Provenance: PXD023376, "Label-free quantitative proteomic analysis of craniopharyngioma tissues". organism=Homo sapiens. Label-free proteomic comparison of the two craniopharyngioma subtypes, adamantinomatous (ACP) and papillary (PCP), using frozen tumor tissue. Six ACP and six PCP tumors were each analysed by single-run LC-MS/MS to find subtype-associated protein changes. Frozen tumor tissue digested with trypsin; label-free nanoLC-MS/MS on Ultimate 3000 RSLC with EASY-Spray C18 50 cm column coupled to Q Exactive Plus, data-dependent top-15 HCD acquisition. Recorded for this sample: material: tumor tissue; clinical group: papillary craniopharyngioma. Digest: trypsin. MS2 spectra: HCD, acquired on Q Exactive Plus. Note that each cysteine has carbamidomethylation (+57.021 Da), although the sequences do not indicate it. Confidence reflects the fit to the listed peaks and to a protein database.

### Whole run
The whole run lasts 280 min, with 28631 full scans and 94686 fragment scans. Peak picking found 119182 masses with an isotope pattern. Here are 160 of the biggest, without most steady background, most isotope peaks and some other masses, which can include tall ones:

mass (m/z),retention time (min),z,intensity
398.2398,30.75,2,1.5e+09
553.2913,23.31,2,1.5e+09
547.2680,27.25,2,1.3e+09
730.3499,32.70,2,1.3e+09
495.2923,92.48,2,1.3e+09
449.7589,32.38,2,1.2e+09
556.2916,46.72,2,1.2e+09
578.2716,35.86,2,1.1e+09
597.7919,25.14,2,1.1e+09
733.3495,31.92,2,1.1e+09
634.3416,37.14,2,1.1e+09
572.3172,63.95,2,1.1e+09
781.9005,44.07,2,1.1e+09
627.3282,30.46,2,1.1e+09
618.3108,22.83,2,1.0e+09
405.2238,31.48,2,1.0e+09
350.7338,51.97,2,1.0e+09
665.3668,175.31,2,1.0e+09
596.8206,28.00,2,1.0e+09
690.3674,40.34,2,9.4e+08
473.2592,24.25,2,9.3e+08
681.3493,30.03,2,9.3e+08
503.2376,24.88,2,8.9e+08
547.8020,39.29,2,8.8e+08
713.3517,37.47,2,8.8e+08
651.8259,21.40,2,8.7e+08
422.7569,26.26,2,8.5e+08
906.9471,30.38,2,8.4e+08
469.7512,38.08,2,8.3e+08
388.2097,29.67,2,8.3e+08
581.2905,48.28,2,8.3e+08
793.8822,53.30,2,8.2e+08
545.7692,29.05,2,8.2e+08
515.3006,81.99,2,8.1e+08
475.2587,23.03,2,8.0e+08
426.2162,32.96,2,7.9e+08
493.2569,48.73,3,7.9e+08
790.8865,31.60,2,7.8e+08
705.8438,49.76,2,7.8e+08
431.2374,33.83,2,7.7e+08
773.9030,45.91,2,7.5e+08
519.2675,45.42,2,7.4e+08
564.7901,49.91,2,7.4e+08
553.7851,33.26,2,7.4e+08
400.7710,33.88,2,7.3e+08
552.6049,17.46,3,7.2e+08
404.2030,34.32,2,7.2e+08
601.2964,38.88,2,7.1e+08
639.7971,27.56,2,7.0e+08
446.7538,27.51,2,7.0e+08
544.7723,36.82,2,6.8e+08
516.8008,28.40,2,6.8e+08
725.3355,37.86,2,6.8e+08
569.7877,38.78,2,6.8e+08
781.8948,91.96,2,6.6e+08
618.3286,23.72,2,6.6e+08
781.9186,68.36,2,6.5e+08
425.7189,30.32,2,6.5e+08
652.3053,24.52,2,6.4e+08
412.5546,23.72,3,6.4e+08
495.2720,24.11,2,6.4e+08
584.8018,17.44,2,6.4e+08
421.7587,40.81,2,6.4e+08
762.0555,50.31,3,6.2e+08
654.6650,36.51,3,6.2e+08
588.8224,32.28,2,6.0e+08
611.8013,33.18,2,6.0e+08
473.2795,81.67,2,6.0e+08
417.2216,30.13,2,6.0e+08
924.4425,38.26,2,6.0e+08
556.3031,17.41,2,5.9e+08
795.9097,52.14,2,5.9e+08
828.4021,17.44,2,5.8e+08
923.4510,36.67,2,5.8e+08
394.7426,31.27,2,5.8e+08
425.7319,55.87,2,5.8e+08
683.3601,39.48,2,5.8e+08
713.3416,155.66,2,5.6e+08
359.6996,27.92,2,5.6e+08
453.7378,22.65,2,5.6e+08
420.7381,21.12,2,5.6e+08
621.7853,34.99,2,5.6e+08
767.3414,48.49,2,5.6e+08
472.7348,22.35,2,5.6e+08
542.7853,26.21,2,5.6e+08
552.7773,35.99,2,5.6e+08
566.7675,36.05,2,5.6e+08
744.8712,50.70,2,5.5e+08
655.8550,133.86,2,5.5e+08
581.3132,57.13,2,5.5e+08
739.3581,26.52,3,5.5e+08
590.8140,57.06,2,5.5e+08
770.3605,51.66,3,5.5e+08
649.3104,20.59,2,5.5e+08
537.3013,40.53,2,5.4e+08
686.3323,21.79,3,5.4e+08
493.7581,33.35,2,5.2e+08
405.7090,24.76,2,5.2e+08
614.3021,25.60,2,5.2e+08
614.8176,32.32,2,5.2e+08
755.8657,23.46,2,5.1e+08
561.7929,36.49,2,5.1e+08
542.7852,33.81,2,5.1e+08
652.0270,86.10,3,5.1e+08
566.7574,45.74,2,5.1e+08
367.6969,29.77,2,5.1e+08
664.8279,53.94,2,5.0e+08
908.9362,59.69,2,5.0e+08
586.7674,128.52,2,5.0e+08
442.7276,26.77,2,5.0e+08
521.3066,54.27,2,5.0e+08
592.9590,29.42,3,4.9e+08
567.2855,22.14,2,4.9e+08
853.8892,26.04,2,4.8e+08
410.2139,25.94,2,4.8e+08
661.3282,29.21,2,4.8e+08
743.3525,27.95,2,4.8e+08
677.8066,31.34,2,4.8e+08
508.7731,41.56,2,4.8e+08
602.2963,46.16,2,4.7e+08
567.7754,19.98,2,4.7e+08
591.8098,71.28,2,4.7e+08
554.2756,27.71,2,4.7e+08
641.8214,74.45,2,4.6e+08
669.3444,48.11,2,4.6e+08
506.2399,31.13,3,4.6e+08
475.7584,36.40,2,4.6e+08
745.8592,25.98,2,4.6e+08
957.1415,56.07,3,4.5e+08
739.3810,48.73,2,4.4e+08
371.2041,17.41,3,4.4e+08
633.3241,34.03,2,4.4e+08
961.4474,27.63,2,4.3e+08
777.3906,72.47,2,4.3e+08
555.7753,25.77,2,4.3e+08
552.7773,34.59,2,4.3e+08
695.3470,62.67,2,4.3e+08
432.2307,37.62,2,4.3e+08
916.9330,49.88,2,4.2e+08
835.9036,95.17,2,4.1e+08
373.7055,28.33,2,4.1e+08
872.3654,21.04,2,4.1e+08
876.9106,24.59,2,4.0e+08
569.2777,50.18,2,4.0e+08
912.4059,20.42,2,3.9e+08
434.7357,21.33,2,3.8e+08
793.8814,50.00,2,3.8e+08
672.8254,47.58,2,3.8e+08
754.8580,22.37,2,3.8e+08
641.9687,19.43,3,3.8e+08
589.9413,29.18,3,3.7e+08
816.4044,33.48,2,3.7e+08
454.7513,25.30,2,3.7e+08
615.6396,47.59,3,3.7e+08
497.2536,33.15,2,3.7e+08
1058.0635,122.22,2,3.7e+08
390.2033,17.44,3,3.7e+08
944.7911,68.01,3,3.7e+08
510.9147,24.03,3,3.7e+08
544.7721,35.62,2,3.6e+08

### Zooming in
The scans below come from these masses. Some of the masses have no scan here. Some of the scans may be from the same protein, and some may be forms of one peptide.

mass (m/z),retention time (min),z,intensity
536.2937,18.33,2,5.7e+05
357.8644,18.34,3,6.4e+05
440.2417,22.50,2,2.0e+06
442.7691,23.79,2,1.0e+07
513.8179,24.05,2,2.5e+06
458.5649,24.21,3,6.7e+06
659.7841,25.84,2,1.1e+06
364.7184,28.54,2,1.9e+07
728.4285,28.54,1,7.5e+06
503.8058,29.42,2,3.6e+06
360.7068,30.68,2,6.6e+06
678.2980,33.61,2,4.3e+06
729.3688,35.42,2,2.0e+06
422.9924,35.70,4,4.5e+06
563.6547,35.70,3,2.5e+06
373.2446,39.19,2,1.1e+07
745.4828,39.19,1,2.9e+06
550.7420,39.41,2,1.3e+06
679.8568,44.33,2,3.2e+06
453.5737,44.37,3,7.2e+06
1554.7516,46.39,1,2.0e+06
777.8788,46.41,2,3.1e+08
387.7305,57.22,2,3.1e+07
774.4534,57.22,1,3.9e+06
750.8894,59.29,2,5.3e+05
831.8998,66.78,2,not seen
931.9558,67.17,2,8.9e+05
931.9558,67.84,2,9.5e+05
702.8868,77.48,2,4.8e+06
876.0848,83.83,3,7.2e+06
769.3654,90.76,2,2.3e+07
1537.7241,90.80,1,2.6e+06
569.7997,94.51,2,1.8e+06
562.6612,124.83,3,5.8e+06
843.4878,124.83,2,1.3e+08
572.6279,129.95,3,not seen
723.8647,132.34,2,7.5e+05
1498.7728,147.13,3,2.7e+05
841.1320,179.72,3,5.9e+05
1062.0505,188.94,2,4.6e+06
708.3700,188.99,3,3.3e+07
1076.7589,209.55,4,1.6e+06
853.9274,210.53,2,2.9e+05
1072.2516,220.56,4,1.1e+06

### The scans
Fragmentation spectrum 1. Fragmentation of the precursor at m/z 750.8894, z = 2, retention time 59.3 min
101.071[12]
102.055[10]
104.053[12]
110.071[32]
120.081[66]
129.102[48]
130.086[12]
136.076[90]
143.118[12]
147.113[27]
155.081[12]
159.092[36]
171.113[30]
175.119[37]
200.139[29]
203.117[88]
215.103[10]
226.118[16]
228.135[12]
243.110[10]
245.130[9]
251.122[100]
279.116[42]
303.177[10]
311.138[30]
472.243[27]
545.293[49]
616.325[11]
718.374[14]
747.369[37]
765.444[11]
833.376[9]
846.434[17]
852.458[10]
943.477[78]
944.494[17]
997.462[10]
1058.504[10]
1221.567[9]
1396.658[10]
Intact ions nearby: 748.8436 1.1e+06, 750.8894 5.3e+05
Fragment assignments: y(5) (545.293), y(1)-H2O (129.102), y(7) (747.369), b(2) (171.113), y(1) (147.113), y(8) (846.434), a(2) (143.118), y(1)-NH3 (130.086), imm(M) (104.053), imm(Q) (101.071), y(6) (616.325), imm(E) (102.055)
Rank 1: VALNQEVMAPEATK
Match confidence: 90%
Source protein: Cholesterol side-chain cleavage enzyme, mitochondrial (CYP11A1, P05108)

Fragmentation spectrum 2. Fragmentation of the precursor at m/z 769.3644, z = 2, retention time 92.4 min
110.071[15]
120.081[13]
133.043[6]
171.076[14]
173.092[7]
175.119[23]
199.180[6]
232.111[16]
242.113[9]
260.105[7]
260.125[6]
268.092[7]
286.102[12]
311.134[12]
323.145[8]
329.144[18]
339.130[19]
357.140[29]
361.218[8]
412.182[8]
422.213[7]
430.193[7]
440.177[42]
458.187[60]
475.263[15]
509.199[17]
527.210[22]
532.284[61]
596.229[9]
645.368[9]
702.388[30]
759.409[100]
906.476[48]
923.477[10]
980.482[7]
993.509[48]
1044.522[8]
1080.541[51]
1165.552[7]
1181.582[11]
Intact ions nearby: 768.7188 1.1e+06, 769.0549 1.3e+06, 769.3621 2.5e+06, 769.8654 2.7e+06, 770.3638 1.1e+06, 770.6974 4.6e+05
Fragment assignments: y(9) (759.409), y(6) (532.284), b(5) (458.187), y(12) (1080.541), y(10) (906.476), y(11) (993.509), b(5)-H2O (440.177), y(8) (702.388), b(4) (357.140), y(1) (175.119), b(6)-H2O (527.210), b(4)-H2O (339.130), a(4) (329.144), y(5) (475.263), a(2) (171.076), imm(F) (120.081), b(3) (286.102), y(13) (1181.582), internal SAT-H2O (242.113), y(7) (645.368), y(3) (361.218), a(5) (430.193), b(3)-H2O (268.092), internal AT (173.092), internal SAT (260.125)
Rank 1: (-17.03)-QSSATSSFGGLGGGSVR
Match confidence: 99%
Source protein: Keratin, type I cytoskeletal 19 (KRT19, P08727) (or a close relative)

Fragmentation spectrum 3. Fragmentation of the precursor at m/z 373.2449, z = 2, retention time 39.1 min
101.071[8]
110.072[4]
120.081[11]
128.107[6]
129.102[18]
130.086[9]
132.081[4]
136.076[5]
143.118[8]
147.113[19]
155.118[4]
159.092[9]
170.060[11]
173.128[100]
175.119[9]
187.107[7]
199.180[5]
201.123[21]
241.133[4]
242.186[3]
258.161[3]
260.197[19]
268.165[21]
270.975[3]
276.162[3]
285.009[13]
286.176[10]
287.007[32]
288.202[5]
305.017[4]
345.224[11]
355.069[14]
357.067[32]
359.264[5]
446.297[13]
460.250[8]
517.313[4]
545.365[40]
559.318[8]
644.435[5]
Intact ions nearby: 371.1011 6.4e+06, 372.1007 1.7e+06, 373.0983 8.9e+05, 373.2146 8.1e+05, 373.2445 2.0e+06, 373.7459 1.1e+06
Fragment assignments: a(2) (173.128), y(5) (545.365), b(2) (201.123), internal VVS-H2O (268.165), y(1) (147.113), y(2) (260.197), y(1)-H2O (129.102), y(4) (446.297), internal VVS (286.176), y(1)-NH3 (130.086), internal VS (187.107), y(6) (644.435), y(3) (359.264), y(2)-H2O (242.186)
Rank 1: TVVSVLK
Match confidence: 99%
Source protein: Polypeptide N-acetylgalactosaminyltransferase 2 (GALNT2, Q10471)

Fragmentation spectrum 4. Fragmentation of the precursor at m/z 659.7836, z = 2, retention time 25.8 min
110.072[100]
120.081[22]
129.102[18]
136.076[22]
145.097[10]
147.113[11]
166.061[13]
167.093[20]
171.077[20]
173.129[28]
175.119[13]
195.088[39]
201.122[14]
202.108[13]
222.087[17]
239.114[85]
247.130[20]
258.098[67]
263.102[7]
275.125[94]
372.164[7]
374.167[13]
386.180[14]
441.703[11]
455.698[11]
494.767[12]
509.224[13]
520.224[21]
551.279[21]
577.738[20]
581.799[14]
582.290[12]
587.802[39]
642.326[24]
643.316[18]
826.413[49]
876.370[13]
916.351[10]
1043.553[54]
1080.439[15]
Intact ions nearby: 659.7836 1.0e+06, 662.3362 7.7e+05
Fragment assignments: imm(H) (110.072), b(2) (239.114), imm(F) (120.081), imm(Y) (136.076), b(8)²⁺ (520.224), y(8) (1080.439), b(3) (386.180), internal HFSH (509.224), b(6)²⁺ (374.167), b(7)²⁺ (455.698), y(7)-NH3 (916.351), y(2)-NH3 (263.102), internal HFS (372.164)
Rank 1: THFSHHYENF
Match confidence: 99%
Source protein: Dual oxidase 1 (DUOX1, Q9NRD9)

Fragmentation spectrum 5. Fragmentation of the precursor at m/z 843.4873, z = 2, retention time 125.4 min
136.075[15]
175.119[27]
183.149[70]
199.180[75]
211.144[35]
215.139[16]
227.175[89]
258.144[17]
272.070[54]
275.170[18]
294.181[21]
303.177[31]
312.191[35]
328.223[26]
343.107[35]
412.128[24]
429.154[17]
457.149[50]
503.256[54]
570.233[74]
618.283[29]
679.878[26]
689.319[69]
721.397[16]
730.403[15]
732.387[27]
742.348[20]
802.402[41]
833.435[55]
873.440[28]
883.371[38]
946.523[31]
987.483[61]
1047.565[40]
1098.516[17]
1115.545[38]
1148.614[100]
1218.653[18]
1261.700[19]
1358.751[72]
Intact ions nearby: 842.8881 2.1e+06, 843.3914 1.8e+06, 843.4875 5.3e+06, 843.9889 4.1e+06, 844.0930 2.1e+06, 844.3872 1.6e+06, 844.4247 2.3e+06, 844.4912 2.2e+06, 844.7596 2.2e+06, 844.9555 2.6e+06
Fragment assignments: y(10) (1148.614), b(2) (227.175), a(2) (199.180), y(12) (1358.751), internal PI-CO (183.149), y(7) (833.435), y(9) (1047.565), internal PI (211.144), internal LTP (312.191), y(8) (946.523), y(6) (732.387), b(3) (328.223), y(12)²⁺ (679.878), internal LTP-H2O (294.181), y(11) (1261.700), y(2) (275.170), y(2)-NH3 (258.144), internal LT (215.139), y(13)-H2O²⁺ (721.397), y(13)²⁺ (730.403)
Rank 1: LLTPITTLTSEQIQK
Match confidence: 99%
Source protein: Collagen alpha-3(VI) chain (COL6A3, P12111)

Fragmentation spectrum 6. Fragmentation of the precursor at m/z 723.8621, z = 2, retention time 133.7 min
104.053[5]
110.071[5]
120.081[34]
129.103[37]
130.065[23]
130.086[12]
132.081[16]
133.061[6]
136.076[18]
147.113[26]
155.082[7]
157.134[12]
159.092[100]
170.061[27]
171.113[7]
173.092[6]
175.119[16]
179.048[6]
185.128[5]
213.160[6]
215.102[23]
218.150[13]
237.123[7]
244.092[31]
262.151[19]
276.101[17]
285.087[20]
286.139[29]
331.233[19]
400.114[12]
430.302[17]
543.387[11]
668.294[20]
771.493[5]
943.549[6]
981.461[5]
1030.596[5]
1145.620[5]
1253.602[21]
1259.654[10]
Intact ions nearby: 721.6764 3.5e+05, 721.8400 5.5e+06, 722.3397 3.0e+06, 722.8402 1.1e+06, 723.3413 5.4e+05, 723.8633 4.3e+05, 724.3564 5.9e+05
Fragment assignments: imm(W) (159.092), y(1)-H2O (129.103), y(1) (147.113), y(3) (331.233), y(4) (430.302), y(2) (218.150), y(1)-NH3 (130.086), y(5) (543.387), y(9) (943.549), y(11) (1145.620), y(7) (771.493), y(10) (1030.596)
Rank 1: WDDSGN(+0.98)DIIVLAK
Match confidence: 95%
Source protein: Catenin alpha-1 (CTNNA1, P35221) (or a close relative)

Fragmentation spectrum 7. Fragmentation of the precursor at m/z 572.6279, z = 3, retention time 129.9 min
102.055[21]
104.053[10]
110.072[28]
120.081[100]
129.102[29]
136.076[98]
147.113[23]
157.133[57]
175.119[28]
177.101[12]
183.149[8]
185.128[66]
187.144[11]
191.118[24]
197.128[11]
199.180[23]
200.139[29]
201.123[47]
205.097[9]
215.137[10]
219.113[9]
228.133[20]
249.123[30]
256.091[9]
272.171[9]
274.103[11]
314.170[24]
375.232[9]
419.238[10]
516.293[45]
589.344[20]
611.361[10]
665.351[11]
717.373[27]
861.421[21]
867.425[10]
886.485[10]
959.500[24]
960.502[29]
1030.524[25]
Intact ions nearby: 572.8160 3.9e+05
Fragment assignments: imm(F) (120.081), y(1) (175.119), imm(H) (110.072), imm(E) (102.055), y(11)²⁺ (665.351), b(3) (274.103), y(5) (611.361), y(7) (886.485), y(3) (375.232), b(3)-H2O (256.091)
Rank 1: DGTINLSEFQHVISR
Match confidence: 90%
Source protein: Calcium and integrin-binding protein 1 (CIB1, Q99828)

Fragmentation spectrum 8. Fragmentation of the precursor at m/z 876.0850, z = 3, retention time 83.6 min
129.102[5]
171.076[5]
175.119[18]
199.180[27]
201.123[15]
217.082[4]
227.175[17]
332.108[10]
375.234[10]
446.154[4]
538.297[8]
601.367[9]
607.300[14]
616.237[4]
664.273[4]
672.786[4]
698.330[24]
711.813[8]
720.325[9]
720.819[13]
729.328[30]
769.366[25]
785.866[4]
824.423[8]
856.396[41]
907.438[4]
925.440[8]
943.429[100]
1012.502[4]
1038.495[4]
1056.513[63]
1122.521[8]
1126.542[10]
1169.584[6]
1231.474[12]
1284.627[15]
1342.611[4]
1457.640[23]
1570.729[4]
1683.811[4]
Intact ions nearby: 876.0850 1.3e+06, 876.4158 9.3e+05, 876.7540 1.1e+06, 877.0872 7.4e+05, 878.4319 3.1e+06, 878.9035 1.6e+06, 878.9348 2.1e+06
Fragment assignments: y(8) (943.429), y(9) (1056.513), y(7) (856.396), b(14)²⁺ (729.328), a(2) (199.180), y(6) (769.366), y(5) (698.330), b(14) (1457.640), y(1) (175.119), b(2) (227.175), internal LS (201.123), y(11) (1284.627), b(12)²⁺ (607.300), b(14)-NH3²⁺ (720.819), internal SED (332.108), b(11) (1126.542), y(3) (375.234), b(14)-H2O²⁺ (720.325), y(4) (538.297), b(8) (824.423), y(10) (1169.584), b(13) (1342.611), b(15) (1570.729), b(10) (1012.502), y(9)-H2O (1038.495), internal SE (217.082), b(15)²⁺ (785.866), internal NSED (446.154), b(16) (1683.811)
Rank 1: LLTSHTGNTSNSEDILSSACYTVR
Match confidence: 99%
Source protein: Plakophilin-1 (PKP1, Q13835)

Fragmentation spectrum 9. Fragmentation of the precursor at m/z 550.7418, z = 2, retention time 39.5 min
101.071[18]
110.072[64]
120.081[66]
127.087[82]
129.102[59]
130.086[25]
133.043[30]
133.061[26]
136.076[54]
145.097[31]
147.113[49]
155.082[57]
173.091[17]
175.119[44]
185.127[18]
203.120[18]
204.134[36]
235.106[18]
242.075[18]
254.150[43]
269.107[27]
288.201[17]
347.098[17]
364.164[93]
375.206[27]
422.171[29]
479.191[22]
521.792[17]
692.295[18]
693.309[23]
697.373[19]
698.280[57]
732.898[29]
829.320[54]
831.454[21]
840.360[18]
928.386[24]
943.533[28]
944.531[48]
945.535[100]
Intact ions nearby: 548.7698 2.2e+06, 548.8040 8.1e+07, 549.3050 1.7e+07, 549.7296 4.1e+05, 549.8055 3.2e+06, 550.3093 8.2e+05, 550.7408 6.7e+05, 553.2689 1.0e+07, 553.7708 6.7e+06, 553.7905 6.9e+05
Fragment assignments: imm(F) (120.081), y(1)-H2O (129.102), b(2)-H2O (155.082), y(5) (698.280), y(6) (829.320), y(1) (147.113), b(3)-H2O (254.150), a(2) (145.097), imm(C(cam)) (133.043), y(3) (422.171), y(1)-NH3 (130.086), y(7) (928.386), b(2) (173.091)
Rank 1: ATVMFECDK
Match confidence: 99%
Source protein: Membrane cofactor protein (CD46, P15529)

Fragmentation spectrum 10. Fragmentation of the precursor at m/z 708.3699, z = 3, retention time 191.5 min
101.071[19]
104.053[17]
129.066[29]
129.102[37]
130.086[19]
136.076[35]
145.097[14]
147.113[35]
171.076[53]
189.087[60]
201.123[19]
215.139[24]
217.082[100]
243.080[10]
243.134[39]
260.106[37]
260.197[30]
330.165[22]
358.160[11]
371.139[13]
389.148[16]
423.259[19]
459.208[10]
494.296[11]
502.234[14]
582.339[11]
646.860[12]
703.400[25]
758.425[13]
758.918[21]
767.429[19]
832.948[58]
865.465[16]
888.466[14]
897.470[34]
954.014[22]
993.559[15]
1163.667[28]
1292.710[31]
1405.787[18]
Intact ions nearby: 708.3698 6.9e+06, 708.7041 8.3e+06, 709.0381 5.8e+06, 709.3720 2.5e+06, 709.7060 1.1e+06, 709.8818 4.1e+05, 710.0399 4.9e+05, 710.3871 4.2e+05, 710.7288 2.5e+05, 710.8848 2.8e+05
Fragment assignments: b(2) (217.082), a(2) (189.087), y(14)²⁺ (832.948), internal LE (243.134), internal MQ (260.106), y(1)-H2O (129.102), y(1) (147.113), imm(Y) (136.076), y(15)²⁺ (897.470), y(11) (1292.710), y(2) (260.197), y(10) (1163.667), y(12)²⁺ (703.400), internal LE-CO (215.139), b(3) (330.165), y(16)²⁺ (954.014), y(13)-NH3²⁺ (758.918), y(1)-NH3 (130.086), y(13)²⁺ (767.429), y(3) (423.259), imm(Q) (101.071), y(12) (1405.787), imm(M) (104.053), y(7) (865.465), internal EMQ (389.148), y(8) (993.559), internal LEMQ (502.234), y(15)-H2O²⁺ (888.466), y(13)-H2O²⁺ (758.425), internal EMQ-H2O (371.139), y(11)²⁺ (646.860), internal DLE (358.160), y(4) (494.296), y(10)²⁺ (582.339), b(4) (459.208)
Rank 1: TDLEMQIEGLKEELAYLK
Match confidence: 99%
Source protein: Keratin, type I cytoskeletal 19 (KRT19, P08727) (or a close relative)

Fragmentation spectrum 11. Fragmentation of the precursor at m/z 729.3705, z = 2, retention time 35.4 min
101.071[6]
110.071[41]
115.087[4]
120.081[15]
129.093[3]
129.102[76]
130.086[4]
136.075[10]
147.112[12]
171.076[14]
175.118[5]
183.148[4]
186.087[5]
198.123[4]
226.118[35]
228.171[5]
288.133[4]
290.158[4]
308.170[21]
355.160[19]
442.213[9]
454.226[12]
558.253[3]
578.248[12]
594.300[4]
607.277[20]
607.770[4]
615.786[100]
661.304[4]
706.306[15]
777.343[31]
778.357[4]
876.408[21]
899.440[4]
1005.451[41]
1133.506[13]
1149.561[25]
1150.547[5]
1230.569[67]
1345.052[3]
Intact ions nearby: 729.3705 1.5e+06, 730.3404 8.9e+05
Fragment assignments: y(10)²⁺ (615.786), y(10) (1230.569), y(8) (1005.451), internal PQ (226.118), y(6) (777.343), y(7) (876.408), y(10)-NH3²⁺ (607.277), internal PQE (355.160), y(5) (706.306), y(9) (1133.506), internal VPQE (454.226), y(4) (578.248), imm(Q) (101.071), internal QG (186.087), y(1) (175.118), b(2) (228.171), internal PQ-CO (198.123), y(9)-H2O²⁺ (558.253)
Rank 1: KVPQEVAQGWCR
Match confidence: 99%
Source protein: Ras-related protein Rab-7b (RAB7B, Q96AH8)

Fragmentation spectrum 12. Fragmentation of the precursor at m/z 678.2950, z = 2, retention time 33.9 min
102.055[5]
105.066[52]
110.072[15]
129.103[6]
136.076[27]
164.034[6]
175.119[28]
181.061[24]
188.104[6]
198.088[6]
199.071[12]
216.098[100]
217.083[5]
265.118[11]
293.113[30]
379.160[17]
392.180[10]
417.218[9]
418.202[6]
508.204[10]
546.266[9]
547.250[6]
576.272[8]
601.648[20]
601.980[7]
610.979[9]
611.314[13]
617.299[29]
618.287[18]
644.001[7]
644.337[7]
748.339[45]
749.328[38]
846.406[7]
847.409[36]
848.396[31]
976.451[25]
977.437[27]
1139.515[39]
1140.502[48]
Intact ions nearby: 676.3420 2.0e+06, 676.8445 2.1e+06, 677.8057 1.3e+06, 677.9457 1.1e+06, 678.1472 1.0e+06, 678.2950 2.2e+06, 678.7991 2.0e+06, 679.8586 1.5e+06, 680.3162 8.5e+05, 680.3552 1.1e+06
Fragment assignments: b(2) (216.098), y(9) (1140.502), y(6) (749.328), y(7) (848.396), internal YE (293.113), y(1) (175.119), imm(Y) (136.076), y(8) (977.437), y(5) (618.287), b(3) (379.160), b(2)-NH3 (199.071), internal YE-CO (265.118), b(4) (508.204), internal YEV (392.180), y(4) (547.250), y(3) (418.202), b(2)-H2O (198.088), a(2) (188.104), imm(E) (102.055)
Rank 1: SQYEVMAEQN(+0.98)R
Match confidence: 85%
Could also be: SQYEVMAEQ(+0.98)NR - 10%
These differ only in where the modification sits.
Source protein: Keratin, type I cytoskeletal 19 (KRT19, P08727) (or a close relative)

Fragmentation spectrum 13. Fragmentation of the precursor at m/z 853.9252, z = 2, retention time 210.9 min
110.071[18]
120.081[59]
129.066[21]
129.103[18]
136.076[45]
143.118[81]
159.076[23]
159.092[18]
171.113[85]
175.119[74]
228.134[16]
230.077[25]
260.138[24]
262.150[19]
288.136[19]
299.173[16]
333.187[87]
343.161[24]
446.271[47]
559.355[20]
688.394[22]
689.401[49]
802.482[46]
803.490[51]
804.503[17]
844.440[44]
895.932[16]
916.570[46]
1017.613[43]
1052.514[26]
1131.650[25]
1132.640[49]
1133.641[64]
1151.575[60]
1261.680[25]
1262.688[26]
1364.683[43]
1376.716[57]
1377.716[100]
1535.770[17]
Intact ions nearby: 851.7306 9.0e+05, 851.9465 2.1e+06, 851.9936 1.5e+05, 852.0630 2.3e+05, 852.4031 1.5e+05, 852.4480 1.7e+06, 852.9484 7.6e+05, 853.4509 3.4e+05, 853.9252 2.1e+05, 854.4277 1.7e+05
Fragment assignments: y(3) (333.187), y(1) (175.119), y(10) (1151.575), imm(F) (120.081), y(4) (446.271), y(12) (1364.683), y(9) (1052.514), b(2) (230.077), b(3) (343.161), y(2) (262.150), internal VQA (299.173)
Rank 1: NDINVVQAFEMLASR
Match confidence: 90%
Source protein: Ras-related protein Rab-7b (RAB7B, Q96AH8)

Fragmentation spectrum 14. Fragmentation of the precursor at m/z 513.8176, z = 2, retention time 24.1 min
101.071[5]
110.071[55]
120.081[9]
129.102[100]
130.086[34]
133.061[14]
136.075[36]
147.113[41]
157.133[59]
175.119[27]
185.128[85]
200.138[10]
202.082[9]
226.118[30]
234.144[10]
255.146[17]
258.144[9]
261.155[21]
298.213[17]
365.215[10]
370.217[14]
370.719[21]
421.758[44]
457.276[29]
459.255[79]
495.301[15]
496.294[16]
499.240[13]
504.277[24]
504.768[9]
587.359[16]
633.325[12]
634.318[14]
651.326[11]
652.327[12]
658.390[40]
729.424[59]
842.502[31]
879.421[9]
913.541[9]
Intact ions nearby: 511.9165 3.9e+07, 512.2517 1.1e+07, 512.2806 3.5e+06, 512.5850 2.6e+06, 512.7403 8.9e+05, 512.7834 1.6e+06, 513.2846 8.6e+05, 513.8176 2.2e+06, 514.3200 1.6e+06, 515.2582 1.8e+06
Fragment assignments: y(1)-H2O (129.102), b(2) (185.128), y(4) (459.255), y(7) (729.424), a(2) (157.133), y(8)²⁺ (421.758), y(1) (147.113), y(6) (658.390), y(1)-NH3 (130.086), y(8) (842.502), internal PQ (226.118), y(9)²⁺ (457.276), b(3) (298.213), y(7)²⁺ (365.215), internal AK (200.138), y(2) (234.144), y(9) (913.541), imm(Q) (101.071)
Rank 1: LALAAKPQSK
Match confidence: 99%
Source protein: Catenin alpha-1 (CTNNA1, P35221)

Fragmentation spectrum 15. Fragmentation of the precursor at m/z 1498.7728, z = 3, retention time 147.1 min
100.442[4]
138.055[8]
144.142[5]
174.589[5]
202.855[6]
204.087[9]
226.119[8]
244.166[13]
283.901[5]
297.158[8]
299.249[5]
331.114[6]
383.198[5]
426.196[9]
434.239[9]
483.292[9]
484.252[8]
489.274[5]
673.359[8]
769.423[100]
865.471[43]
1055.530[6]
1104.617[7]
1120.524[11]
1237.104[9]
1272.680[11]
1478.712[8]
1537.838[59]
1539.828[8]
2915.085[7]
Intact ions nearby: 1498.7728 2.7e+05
Fragment assignments: no assignments
Rank 1: no peptide assigned

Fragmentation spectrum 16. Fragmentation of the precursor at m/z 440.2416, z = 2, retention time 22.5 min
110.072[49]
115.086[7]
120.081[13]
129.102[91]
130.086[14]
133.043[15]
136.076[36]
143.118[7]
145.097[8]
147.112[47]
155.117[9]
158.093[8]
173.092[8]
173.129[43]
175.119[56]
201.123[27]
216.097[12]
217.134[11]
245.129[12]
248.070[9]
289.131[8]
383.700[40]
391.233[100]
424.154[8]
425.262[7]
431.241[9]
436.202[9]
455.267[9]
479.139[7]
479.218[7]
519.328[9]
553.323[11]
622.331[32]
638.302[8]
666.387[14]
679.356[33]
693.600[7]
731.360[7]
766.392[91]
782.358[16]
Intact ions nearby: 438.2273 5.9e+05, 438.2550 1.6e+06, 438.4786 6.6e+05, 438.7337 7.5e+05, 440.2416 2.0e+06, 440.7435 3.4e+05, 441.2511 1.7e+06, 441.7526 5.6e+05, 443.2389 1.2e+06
Fragment assignments: y(3) (391.233), y(1)-H2O (129.102), y(6) (766.392), y(1) (147.112), a(2) (173.129), y(6)²⁺ (383.700), y(5) (679.356), b(2) (201.123), imm(C(cam)) (133.043), y(1)-NH3 (130.086), imm(F) (120.081), b(4)²⁺ (245.129), y(4) (519.328), internal SC (248.070), precursor-H2O²⁺ (431.241), internal CK (289.131)
Rank 1: LSCKPFK
Match confidence: 99%
Source protein: Polypeptide N-acetylgalactosaminyltransferase 2 (GALNT2, Q10471)

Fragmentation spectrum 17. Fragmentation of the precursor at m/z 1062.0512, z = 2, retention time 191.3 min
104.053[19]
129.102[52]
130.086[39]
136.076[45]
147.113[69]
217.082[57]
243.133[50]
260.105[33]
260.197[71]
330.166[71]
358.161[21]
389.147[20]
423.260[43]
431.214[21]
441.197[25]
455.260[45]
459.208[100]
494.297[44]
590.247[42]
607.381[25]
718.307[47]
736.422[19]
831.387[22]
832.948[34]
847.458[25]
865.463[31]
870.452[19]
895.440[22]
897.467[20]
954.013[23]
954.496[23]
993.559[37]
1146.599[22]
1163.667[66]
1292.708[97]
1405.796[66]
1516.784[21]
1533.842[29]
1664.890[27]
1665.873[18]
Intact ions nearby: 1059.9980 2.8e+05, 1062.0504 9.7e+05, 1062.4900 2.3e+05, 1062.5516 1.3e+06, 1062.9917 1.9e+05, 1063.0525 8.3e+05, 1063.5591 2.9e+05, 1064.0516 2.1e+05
Same neutral mass as scan 10, in a different charge state and at about the same time. The peaks in common include scan 10's y(7), y(8), y(10), y(11), y(12), y(14)²⁺, y(15)²⁺ and y(16)²⁺.
Fragment assignments: b(4) (459.208), y(11) (1292.708), y(2) (260.197), b(3) (330.166), y(1) (147.113), y(10) (1163.667), y(12) (1405.796), b(2) (217.082), y(1)-H2O (129.102), internal LE (243.133), b(6) (718.307), imm(Y) (136.076), y(4) (494.297), y(3) (423.260), b(5) (590.247), y(1)-NH3 (130.086), y(8) (993.559), y(14)²⁺ (832.948), internal MQ (260.105), y(7) (865.463), y(13) (1533.842), y(14) (1664.890), y(5) (607.381), b(4)-H2O (441.197), y(7)-H2O (847.458), y(16)²⁺ (954.013), b(7) (831.387), internal DLE (358.161), a(4) (431.214), internal EMQ (389.147), y(15)²⁺ (897.467), y(6) (736.422), imm(M) (104.053)
Rank 1: TDLEMQIEGLKEELAYLK
Match confidence: 99%
Source protein: Keratin, type I cytoskeletal 19 (KRT19, P08727) (or a close relative)

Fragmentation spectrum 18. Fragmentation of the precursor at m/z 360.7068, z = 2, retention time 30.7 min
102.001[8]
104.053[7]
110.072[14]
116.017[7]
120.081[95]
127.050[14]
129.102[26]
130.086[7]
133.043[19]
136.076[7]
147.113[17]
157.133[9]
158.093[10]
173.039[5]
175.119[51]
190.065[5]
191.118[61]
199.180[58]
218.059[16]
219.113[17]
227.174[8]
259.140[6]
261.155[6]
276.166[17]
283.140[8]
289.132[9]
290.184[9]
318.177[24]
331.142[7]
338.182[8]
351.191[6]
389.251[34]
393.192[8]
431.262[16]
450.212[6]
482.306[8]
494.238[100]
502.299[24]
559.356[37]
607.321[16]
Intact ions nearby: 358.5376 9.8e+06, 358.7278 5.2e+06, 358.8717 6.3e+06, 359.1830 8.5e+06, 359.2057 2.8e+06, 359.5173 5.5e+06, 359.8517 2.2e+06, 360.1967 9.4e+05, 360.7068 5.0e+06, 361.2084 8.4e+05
Fragment assignments: imm(F) (120.081), a(2) (191.118), y(1)-H2O (129.102), y(5) (502.299), y(3) (318.177), y(1) (147.113), b(2) (219.113), y(4) (431.262), y(1)-NH3 (130.086), y(2) (261.155)
Rank 1: AFAIGNK
Match confidence: 99%
Source protein: Collagen alpha-3(VI) chain (COL6A3, P12111)

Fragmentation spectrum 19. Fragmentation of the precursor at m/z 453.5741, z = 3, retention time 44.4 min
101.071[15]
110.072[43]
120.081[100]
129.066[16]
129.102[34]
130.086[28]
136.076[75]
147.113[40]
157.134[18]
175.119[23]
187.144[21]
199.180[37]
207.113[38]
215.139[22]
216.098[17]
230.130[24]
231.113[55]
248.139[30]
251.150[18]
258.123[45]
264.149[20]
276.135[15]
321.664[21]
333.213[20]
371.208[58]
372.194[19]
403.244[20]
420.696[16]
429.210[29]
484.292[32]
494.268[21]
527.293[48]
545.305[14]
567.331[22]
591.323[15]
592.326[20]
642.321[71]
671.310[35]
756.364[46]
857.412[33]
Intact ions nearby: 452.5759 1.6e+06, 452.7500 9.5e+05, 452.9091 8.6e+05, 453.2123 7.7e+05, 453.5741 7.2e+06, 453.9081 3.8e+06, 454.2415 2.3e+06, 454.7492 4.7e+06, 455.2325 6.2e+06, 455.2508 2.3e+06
Fragment assignments: imm(F) (120.081), y(6) (642.321), b(3)-H2O (371.208), y(5) (527.293), y(7) (756.364), b(2)-H2O (258.123), imm(H) (110.072), y(1) (147.113), y(1)-H2O (129.102), y(8) (857.412), b(4)-H2O (484.292), a(2) (248.139), y(8)²⁺ (429.210), y(1)-NH3 (130.086), internal LT (215.139), y(6)²⁺ (321.664), internal LT-CO (187.144), y(5)²⁺ (264.149), y(3) (333.213), b(3)-NH3 (372.194), internal TN (216.098), y(8)-NH3²⁺ (420.696), b(2) (276.135), a(1) (101.071)
Rank 1: QFLLTNN(+0.98)GHSVK
Match confidence: 99%
Source protein: Carbonic anhydrase 12 (CA12, O43570)

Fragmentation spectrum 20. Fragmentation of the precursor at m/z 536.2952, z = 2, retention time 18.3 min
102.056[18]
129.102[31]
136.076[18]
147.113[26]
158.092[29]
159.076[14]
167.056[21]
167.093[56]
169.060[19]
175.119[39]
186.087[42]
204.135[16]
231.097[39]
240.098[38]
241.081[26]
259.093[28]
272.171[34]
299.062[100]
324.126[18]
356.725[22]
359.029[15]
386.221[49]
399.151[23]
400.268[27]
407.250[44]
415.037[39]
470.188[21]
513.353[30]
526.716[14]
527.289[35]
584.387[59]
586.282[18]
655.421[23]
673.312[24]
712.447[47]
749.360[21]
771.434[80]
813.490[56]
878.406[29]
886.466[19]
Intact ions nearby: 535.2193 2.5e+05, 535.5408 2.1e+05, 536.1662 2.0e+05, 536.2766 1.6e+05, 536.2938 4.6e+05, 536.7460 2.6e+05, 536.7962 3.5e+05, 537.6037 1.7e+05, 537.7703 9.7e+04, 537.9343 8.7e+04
Fragment assignments: y(5) (584.387), y(8) (813.490), y(7) (712.447), y(8)²⁺ (407.250), y(1) (175.119), a(2) (231.097), precursor-H2O²⁺ (527.289), y(2) (272.171), y(4) (513.353), y(1)-NH3 (158.092), b(2) (259.093), y(3) (400.268), b(2)-H2O (241.081), b(4)-H2O (399.151), y(6) (655.421), y(7)²⁺ (356.725), b(5)-H2O (470.188), a(1) (102.056), internal TG (159.076)
Rank 1: EETGAALKPR
Match confidence: 99%
Source protein: Collagen alpha-1(XVIII) chain (COL18A1, P39060)

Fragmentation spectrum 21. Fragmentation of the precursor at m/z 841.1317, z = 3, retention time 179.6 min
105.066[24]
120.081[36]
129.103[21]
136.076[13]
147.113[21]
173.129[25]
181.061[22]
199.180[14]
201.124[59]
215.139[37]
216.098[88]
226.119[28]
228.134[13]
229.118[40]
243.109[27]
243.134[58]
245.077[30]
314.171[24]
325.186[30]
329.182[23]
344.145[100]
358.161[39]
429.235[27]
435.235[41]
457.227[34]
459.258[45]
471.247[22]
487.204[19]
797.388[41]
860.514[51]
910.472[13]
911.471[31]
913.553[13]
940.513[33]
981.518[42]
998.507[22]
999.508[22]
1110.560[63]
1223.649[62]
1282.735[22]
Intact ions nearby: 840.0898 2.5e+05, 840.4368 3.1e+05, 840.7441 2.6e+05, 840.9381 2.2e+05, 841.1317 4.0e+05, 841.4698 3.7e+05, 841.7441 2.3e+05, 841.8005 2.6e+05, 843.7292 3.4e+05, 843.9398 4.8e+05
Compared with scan 14, this peptide measures about 1494.75 Da heavier. The peaks in common include that scan's y(1), y(4) and y(9).
Fragment assignments: b(2) (216.098), y(17)²⁺ (860.514), y(4) (459.258), y(18)²⁺ (940.513), internal PQV (325.186), internal LEA (314.171), b(3) (329.182), y(13) (1282.735), y(1) (147.113), y(1)-H2O (129.103), y(9) (913.553)
Rank 1: SQLEALCPQVINAALALAAKPQSK
Match confidence: 90%
Source protein: Catenin alpha-1 (CTNNA1, P35221)

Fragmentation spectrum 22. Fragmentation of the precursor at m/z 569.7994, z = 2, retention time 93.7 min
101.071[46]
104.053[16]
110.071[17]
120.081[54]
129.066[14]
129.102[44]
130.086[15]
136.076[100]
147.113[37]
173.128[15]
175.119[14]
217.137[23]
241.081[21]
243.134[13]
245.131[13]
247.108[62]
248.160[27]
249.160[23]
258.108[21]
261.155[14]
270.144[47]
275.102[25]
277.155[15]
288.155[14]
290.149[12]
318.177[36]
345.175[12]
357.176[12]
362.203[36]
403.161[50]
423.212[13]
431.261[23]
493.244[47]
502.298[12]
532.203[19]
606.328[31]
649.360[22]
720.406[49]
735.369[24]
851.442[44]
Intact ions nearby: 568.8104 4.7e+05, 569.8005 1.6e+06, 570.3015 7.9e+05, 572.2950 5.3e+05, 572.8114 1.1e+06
Compared with scan 18, the neutral mass is about 418.19 Da heavier. Recurring here: that scan's y(1), y(2), y(3), y(4) and y(5).
Fragment assignments: imm(F) (120.081), y(7) (720.406), b(3)-H2O (270.144), y(1)-H2O (129.102), y(8) (851.442), y(1) (147.113), y(3) (318.177), y(4) (431.261), y(6) (649.360), imm(M) (104.053), y(1)-NH3 (130.086), b(3) (288.155), y(2) (261.155), y(5) (502.298), internal AFA (290.149)
Rank 1: SSIMAFAIGNK
Match confidence: 99%
Source protein: Collagen alpha-3(VI) chain (COL6A3, P12111)

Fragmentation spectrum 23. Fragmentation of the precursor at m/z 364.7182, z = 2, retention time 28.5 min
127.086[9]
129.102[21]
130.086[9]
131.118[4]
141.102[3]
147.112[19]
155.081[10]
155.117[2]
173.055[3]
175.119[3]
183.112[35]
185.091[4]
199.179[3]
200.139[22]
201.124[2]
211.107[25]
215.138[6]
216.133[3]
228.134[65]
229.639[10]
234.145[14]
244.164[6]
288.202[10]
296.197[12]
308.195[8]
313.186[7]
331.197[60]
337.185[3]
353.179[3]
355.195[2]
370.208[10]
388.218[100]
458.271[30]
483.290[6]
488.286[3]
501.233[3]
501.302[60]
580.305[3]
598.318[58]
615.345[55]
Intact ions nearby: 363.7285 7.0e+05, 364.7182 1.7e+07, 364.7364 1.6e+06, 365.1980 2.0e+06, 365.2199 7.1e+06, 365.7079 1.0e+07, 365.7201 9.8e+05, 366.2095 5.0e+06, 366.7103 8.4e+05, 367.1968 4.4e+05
Fragment assignments: y(4) (388.218), b(2) (228.134), y(5) (501.302), y(3) (331.197), y(6)-NH3 (598.318), y(6) (615.345), b(2)-NH3 (211.107), a(2) (200.139), y(1)-H2O (129.102), y(1) (147.112), y(2) (234.145), y(4)-H2O (370.208), internal GP (155.081), y(1)-NH3 (130.086), internal GP-CO (127.086), y(3)-H2O (313.186), y(5)-H2O (483.290), internal PS (185.091), y(2)-H2O (216.133), internal IGPS (355.195)
Rank 1: LNIGPSK
Match confidence: 99%
Source protein: Collagen alpha-3(VI) chain (COL6A3, P12111)

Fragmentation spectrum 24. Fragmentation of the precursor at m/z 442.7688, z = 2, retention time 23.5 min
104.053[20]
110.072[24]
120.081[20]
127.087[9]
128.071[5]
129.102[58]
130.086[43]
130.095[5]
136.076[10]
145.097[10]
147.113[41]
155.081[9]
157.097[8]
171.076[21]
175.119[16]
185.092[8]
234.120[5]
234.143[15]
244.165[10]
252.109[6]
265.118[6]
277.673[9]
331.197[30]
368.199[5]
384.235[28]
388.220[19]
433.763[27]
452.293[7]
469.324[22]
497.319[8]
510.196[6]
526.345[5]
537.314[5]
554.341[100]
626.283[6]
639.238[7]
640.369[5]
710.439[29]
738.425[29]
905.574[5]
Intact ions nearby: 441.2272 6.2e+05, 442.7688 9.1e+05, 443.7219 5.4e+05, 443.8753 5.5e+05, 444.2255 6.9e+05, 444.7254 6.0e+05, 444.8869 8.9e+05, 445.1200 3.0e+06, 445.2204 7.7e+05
Against scan 23, the neutral mass is about 156.10 Da heavier. The peaks in common include scan 23's y(1), y(2), y(3) and y(4). Shifted by that mass: that scan's b(2) to 384.235 (b(3) here).
Fragment assignments: b(5) (554.341), y(1)-H2O (129.102), y(1)-NH3 (130.086), y(1) (147.113), y(3) (331.197), b(7) (738.425), b(3) (384.235), precursor-H2O²⁺ (433.763), a(4) (469.324), y(4) (388.220), y(2) (234.143), internal GP (155.081), internal GP-CO (127.087), b(5)²⁺ (277.673), internal PS (185.092), internal PS-CO (157.097), b(4) (497.319), b(5)-NH3 (537.314), a(5) (526.345)
Rank 1: RLNIGPSK
Match confidence: 99%
Source protein: Collagen alpha-3(VI) chain (COL6A3, P12111)

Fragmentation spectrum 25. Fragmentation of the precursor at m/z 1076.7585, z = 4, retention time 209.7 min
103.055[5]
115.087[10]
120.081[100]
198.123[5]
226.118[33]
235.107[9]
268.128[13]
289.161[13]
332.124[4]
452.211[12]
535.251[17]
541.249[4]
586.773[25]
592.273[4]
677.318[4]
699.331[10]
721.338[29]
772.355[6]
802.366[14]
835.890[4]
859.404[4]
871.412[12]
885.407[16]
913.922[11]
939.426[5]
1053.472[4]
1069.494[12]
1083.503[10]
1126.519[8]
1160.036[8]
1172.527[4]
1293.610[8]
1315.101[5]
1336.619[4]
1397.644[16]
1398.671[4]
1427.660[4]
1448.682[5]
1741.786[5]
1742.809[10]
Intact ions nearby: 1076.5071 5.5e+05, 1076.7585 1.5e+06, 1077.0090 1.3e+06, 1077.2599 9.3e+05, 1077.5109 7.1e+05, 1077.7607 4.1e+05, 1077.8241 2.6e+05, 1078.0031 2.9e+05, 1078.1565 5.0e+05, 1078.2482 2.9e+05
Fragment assignments: no assignments
Rank 1: no peptide assigned

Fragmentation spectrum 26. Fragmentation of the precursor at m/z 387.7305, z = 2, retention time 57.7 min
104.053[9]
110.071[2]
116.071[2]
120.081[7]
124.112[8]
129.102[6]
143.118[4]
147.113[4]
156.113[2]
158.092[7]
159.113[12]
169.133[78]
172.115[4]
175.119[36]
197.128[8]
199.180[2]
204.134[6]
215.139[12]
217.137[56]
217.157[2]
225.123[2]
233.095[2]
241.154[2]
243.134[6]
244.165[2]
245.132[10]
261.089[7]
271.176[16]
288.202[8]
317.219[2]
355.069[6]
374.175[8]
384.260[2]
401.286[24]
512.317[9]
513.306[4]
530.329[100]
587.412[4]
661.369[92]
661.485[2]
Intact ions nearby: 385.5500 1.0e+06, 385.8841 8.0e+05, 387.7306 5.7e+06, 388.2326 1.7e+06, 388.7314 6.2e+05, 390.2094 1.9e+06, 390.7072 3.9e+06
Fragment assignments: y(5) (530.329), y(6) (661.369), a(2) (217.137), b(2) (245.132), imm(M) (104.053), y(1)-H2O (129.102), y(2) (204.134), y(5)-NH3 (513.306), y(1) (147.113), y(3) (317.219)
Rank 1: LMVNLGK
Match confidence: 98%
Source protein: Isoform 4a of Neurexin-3 (NRXN3, Q9Y4C0-4)

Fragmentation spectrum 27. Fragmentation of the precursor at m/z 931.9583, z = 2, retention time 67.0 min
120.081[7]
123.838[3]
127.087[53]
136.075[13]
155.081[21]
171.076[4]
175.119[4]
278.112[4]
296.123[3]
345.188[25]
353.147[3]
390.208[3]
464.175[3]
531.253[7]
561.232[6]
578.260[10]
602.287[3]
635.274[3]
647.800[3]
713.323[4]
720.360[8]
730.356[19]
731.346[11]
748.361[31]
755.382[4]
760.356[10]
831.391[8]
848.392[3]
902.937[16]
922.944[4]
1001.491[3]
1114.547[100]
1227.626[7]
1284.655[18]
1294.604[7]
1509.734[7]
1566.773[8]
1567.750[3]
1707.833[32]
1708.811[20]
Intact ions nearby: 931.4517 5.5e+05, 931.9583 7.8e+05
Fragment assignments: a(2) (127.087), y(15) (1707.833), b(14)-H2O²⁺ (748.361), b(2) (155.081), y(16)²⁺ (902.937), imm(F) (120.081), y(5)-H2O (531.253), precursor-NH3²⁺ (922.944), y(1) (175.119)
Rank 1: GPAIGGQWRGFWEASSR selected as M+1
Match confidence: 25%
Source protein: Lon protease homolog, mitochondrial (LONP1, P36776), if the peptide is right

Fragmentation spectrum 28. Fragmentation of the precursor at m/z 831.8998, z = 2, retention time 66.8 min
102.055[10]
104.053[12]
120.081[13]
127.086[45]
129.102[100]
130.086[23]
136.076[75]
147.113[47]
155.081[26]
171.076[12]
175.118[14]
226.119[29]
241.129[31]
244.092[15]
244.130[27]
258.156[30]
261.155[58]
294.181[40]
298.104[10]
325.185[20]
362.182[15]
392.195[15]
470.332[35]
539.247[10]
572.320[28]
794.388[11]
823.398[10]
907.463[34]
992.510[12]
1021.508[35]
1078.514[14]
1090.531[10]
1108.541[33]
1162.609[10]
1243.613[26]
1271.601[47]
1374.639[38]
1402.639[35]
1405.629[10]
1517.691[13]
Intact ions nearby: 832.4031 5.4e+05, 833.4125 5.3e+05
Fragment assignments: y(1)-H2O (129.102), imm(Y) (136.076), y(2) (261.155), y(1) (147.113), b(10) (1271.601), b(11) (1402.639), b(8) (1021.508), b(7) (907.463), b(9) (1108.541), b(2)-NH3 (241.129), b(2) (258.156), y(2)-NH3 (244.130), a(10) (1243.613), y(1)-NH3 (130.086), y(3) (392.195), imm(F) (120.081), imm(M) (104.053), b(6) (794.388), b(9)-H2O (1090.531), imm(E) (102.055), y(11) (1405.629)
Rank 1: TRPEFYLNSYMNK
Match confidence: 99%
Source protein: Collagen alpha-3(VI) chain (COL6A3, P12111)

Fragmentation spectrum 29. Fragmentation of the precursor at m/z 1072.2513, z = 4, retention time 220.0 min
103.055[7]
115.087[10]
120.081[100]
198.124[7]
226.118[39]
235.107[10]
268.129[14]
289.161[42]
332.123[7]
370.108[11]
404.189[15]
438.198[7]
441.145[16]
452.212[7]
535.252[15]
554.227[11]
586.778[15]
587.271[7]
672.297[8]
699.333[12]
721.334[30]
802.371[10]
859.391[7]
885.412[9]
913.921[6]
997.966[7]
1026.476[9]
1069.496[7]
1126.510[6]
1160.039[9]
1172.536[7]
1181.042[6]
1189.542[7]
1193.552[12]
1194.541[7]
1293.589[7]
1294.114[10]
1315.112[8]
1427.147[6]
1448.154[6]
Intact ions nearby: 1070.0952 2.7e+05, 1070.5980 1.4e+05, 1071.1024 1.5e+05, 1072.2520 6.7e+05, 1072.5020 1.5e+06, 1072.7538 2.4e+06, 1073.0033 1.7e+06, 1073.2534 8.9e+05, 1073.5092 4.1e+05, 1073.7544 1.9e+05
Fragment assignments: no assignments
Rank 1: unknown

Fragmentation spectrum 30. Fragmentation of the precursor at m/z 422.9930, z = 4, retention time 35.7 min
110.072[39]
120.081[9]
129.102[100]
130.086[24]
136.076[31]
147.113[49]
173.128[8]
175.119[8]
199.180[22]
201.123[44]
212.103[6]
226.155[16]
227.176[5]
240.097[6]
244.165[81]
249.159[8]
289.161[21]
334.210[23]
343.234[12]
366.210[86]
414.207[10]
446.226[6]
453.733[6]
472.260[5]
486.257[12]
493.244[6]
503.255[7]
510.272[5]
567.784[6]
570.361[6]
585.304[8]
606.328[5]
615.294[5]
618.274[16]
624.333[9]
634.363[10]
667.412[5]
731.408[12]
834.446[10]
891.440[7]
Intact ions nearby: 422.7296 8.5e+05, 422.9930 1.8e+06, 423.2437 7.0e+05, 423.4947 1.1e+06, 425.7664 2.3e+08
Fragment assignments: y(1)-H2O (129.102), y(2) (244.165), y(1) (147.113), a(2) (201.123), imm(H) (110.072), imm(Y) (136.076), y(1)-NH3 (130.086), y(2)-H2O (226.155), y(3) (343.234), b(9)²⁺ (486.257), b(8) (834.446), b(11)²⁺ (624.333), b(10)²⁺ (567.784)
Rank 1: DIKPAATHHYLVVPK
Match confidence: 99%
Source protein: Adenosine 5'-monophosphoramidase HINT3 (HINT3, Q9NQE9)

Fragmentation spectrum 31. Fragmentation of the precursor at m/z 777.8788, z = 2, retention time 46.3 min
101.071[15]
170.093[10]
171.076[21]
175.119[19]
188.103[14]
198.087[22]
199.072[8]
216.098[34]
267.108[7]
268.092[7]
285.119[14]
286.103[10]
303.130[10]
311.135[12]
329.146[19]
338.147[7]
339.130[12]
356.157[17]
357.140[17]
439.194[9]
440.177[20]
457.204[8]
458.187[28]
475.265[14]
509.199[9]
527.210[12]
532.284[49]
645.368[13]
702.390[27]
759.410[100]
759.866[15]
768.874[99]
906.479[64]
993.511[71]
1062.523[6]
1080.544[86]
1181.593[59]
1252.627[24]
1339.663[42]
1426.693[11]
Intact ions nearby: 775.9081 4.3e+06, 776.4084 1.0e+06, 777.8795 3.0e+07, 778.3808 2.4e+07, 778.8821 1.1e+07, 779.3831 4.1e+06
Against scan 2, this peptide measures about 17.03 Da heavier. Recurring here: scan 2's y(6), y(7), y(8), y(9), y(10), y(11), y(12) and y(13). Shifted by that mass: that scan's b(3) to 303.130.
Fragment assignments: y(9) (759.410), precursor-H2O²⁺ (768.874), y(12) (1080.544), y(11) (993.511), y(10) (906.479), y(13) (1181.593), y(6) (532.284), y(15) (1339.663), b(2) (216.098), b(5)-NH3 (458.187), y(8) (702.390), y(14) (1252.627), b(2)-H2O (198.087), y(1) (175.119), b(4)-H2O (356.157), b(4)-NH3 (357.140), a(1) (101.071), b(3)-H2O (285.119), a(2) (188.103), y(5) (475.265), y(7) (645.368), y(16) (1426.693), b(3)-NH3 (286.103), b(3) (303.130), b(2)-NH3 (199.072), b(5)-H2O (457.204)
Rank 1: QSSATSSFGGLGGGSVR
Match confidence: 99%
Source protein: Keratin, type I cytoskeletal 19 (KRT19, P08727) (or a close relative)

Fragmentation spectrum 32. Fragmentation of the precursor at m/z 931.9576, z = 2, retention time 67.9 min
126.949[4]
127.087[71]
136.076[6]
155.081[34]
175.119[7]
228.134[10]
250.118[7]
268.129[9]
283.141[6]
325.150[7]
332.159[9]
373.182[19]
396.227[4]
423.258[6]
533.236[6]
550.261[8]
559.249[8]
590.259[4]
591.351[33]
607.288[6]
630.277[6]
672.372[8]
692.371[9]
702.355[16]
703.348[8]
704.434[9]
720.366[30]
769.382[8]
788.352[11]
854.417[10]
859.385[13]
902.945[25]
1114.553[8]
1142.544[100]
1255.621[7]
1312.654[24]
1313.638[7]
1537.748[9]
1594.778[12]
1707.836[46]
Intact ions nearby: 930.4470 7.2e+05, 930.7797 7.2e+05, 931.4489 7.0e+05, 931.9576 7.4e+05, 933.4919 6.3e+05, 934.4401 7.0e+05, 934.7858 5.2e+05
Fragment assignments: a(2) (127.087), y(15) (1707.836), b(2) (155.081), y(16)²⁺ (902.945), y(15)²⁺ (854.417), internal IGG (228.134), y(3)-NH3 (332.159), b(12) (1313.638), y(1) (175.119), b(5) (396.227)
Rank 1: GPAIGGQWRGFWEASSR selected as M+1
Match confidence: 60%
Source protein: Lon protease homolog, mitochondrial (LONP1, P36776), if the peptide is right

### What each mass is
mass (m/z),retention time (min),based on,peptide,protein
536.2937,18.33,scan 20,EETGAALKPR,COL18A1
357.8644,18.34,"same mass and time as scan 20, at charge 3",EETGAALKPR,COL18A1
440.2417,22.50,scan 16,LSCKPFK,GALNT2
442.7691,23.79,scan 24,RLNIGPSK,COL6A3
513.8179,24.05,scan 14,LALAAKPQSK,CTNNA1
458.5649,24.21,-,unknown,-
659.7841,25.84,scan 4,THFSHHYENF,DUOX1
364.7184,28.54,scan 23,LNIGPSK,COL6A3
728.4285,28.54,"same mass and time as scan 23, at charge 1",LNIGPSK,COL6A3
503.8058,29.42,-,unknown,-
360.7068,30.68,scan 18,AFAIGNK,COL6A3
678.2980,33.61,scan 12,SQYEVMAEQN(+0.98)R (site uncertain),KRT19 (or a close relative)
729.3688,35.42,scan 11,KVPQEVAQGWCR,RAB7B
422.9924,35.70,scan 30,DIKPAATHHYLVVPK,HINT3
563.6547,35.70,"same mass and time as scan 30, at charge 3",DIKPAATHHYLVVPK,HINT3
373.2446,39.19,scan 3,TVVSVLK,GALNT2
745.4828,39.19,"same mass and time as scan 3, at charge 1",TVVSVLK,GALNT2
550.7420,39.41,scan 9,ATVMFECDK,CD46
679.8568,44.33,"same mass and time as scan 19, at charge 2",QFLLTNN(+0.98)GHSVK,CA12
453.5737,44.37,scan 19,QFLLTNN(+0.98)GHSVK,CA12
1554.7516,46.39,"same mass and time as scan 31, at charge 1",QSSATSSFGGLGGGSVR,KRT19 (or a close relative)
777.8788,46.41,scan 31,QSSATSSFGGLGGGSVR,KRT19 (or a close relative)
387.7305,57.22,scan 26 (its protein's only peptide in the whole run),LMVNLGK,NRXN3 (rests on one peptide)
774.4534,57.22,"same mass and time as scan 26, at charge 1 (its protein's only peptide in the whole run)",LMVNLGK,NRXN3 (rests on one peptide)
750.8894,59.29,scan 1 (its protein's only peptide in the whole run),VALNQEVMAPEATK,CYP11A1 (rests on one peptide)
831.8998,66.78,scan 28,TRPEFYLNSYMNK,COL6A3
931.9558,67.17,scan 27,GPAIGGQWRGFWEASSR selected as M+1 (only a guess),"LONP1, if the peptide is right"
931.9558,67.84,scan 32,GPAIGGQWRGFWEASSR selected as M+1 (uncertain),"LONP1, if the peptide is right"
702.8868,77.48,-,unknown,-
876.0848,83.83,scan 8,LLTSHTGNTSNSEDILSSACYTVR,PKP1
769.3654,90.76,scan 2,(-17.03)-QSSATSSFGGLGGGSVR,KRT19 (or a close relative)
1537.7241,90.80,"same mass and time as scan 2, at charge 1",(-17.03)-QSSATSSFGGLGGGSVR,KRT19 (or a close relative)
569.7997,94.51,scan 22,SSIMAFAIGNK,COL6A3
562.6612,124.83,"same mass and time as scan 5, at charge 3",LLTPITTLTSEQIQK,COL6A3
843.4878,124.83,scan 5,LLTPITTLTSEQIQK,COL6A3
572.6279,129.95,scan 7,DGTINLSEFQHVISR,CIB1
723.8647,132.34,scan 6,WDDSGN(+0.98)DIIVLAK,CTNNA1 (or a close relative)
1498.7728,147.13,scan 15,unknown,-
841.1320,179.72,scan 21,SQLEALCPQVINAALALAAKPQSK,CTNNA1
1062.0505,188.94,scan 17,TDLEMQIEGLKEELAYLK,KRT19 (or a close relative)
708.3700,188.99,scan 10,TDLEMQIEGLKEELAYLK,KRT19 (or a close relative)
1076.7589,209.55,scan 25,unknown,-
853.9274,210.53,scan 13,NDINVVQAFEMLASR,RAB7B
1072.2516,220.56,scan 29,unknown,-

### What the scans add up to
- Scans 2, 10, 12, 17 and 31: 3 peptides of Keratin, type I cytoskeletal 19 (KRT19, P08727). These scans cover residues 8-24, 198-215 and 254-264 of its 400 residues.
- Scans 3 and 16: 2 peptides of Polypeptide N-acetylgalactosaminyltransferase 2 (GALNT2, Q10471). These scans cover residues 155-161 and 421-427 of its 571 residues.
- Scans 5, 18, 22, 23, 24 and 28: 6 peptides of Collagen alpha-3(VI) chain (COL6A3, P12111). These scans cover residues 575-585, 1076-1088, 1404-1418 and 1465-1472 of its 3177 residues.
- Scans 6, 14 and 21: 3 peptides of Catenin alpha-1 (CTNNA1, P35221). These scans cover residues 455-478 and 705-717 of its 906 residues. 1 of the peptides could also come from a close relative.
- Scans 11 and 13: 2 peptides of Ras-related protein Rab-7b (RAB7B, Q96AH8). These scans cover residues 132-143 and 156-170 of its 199 residues.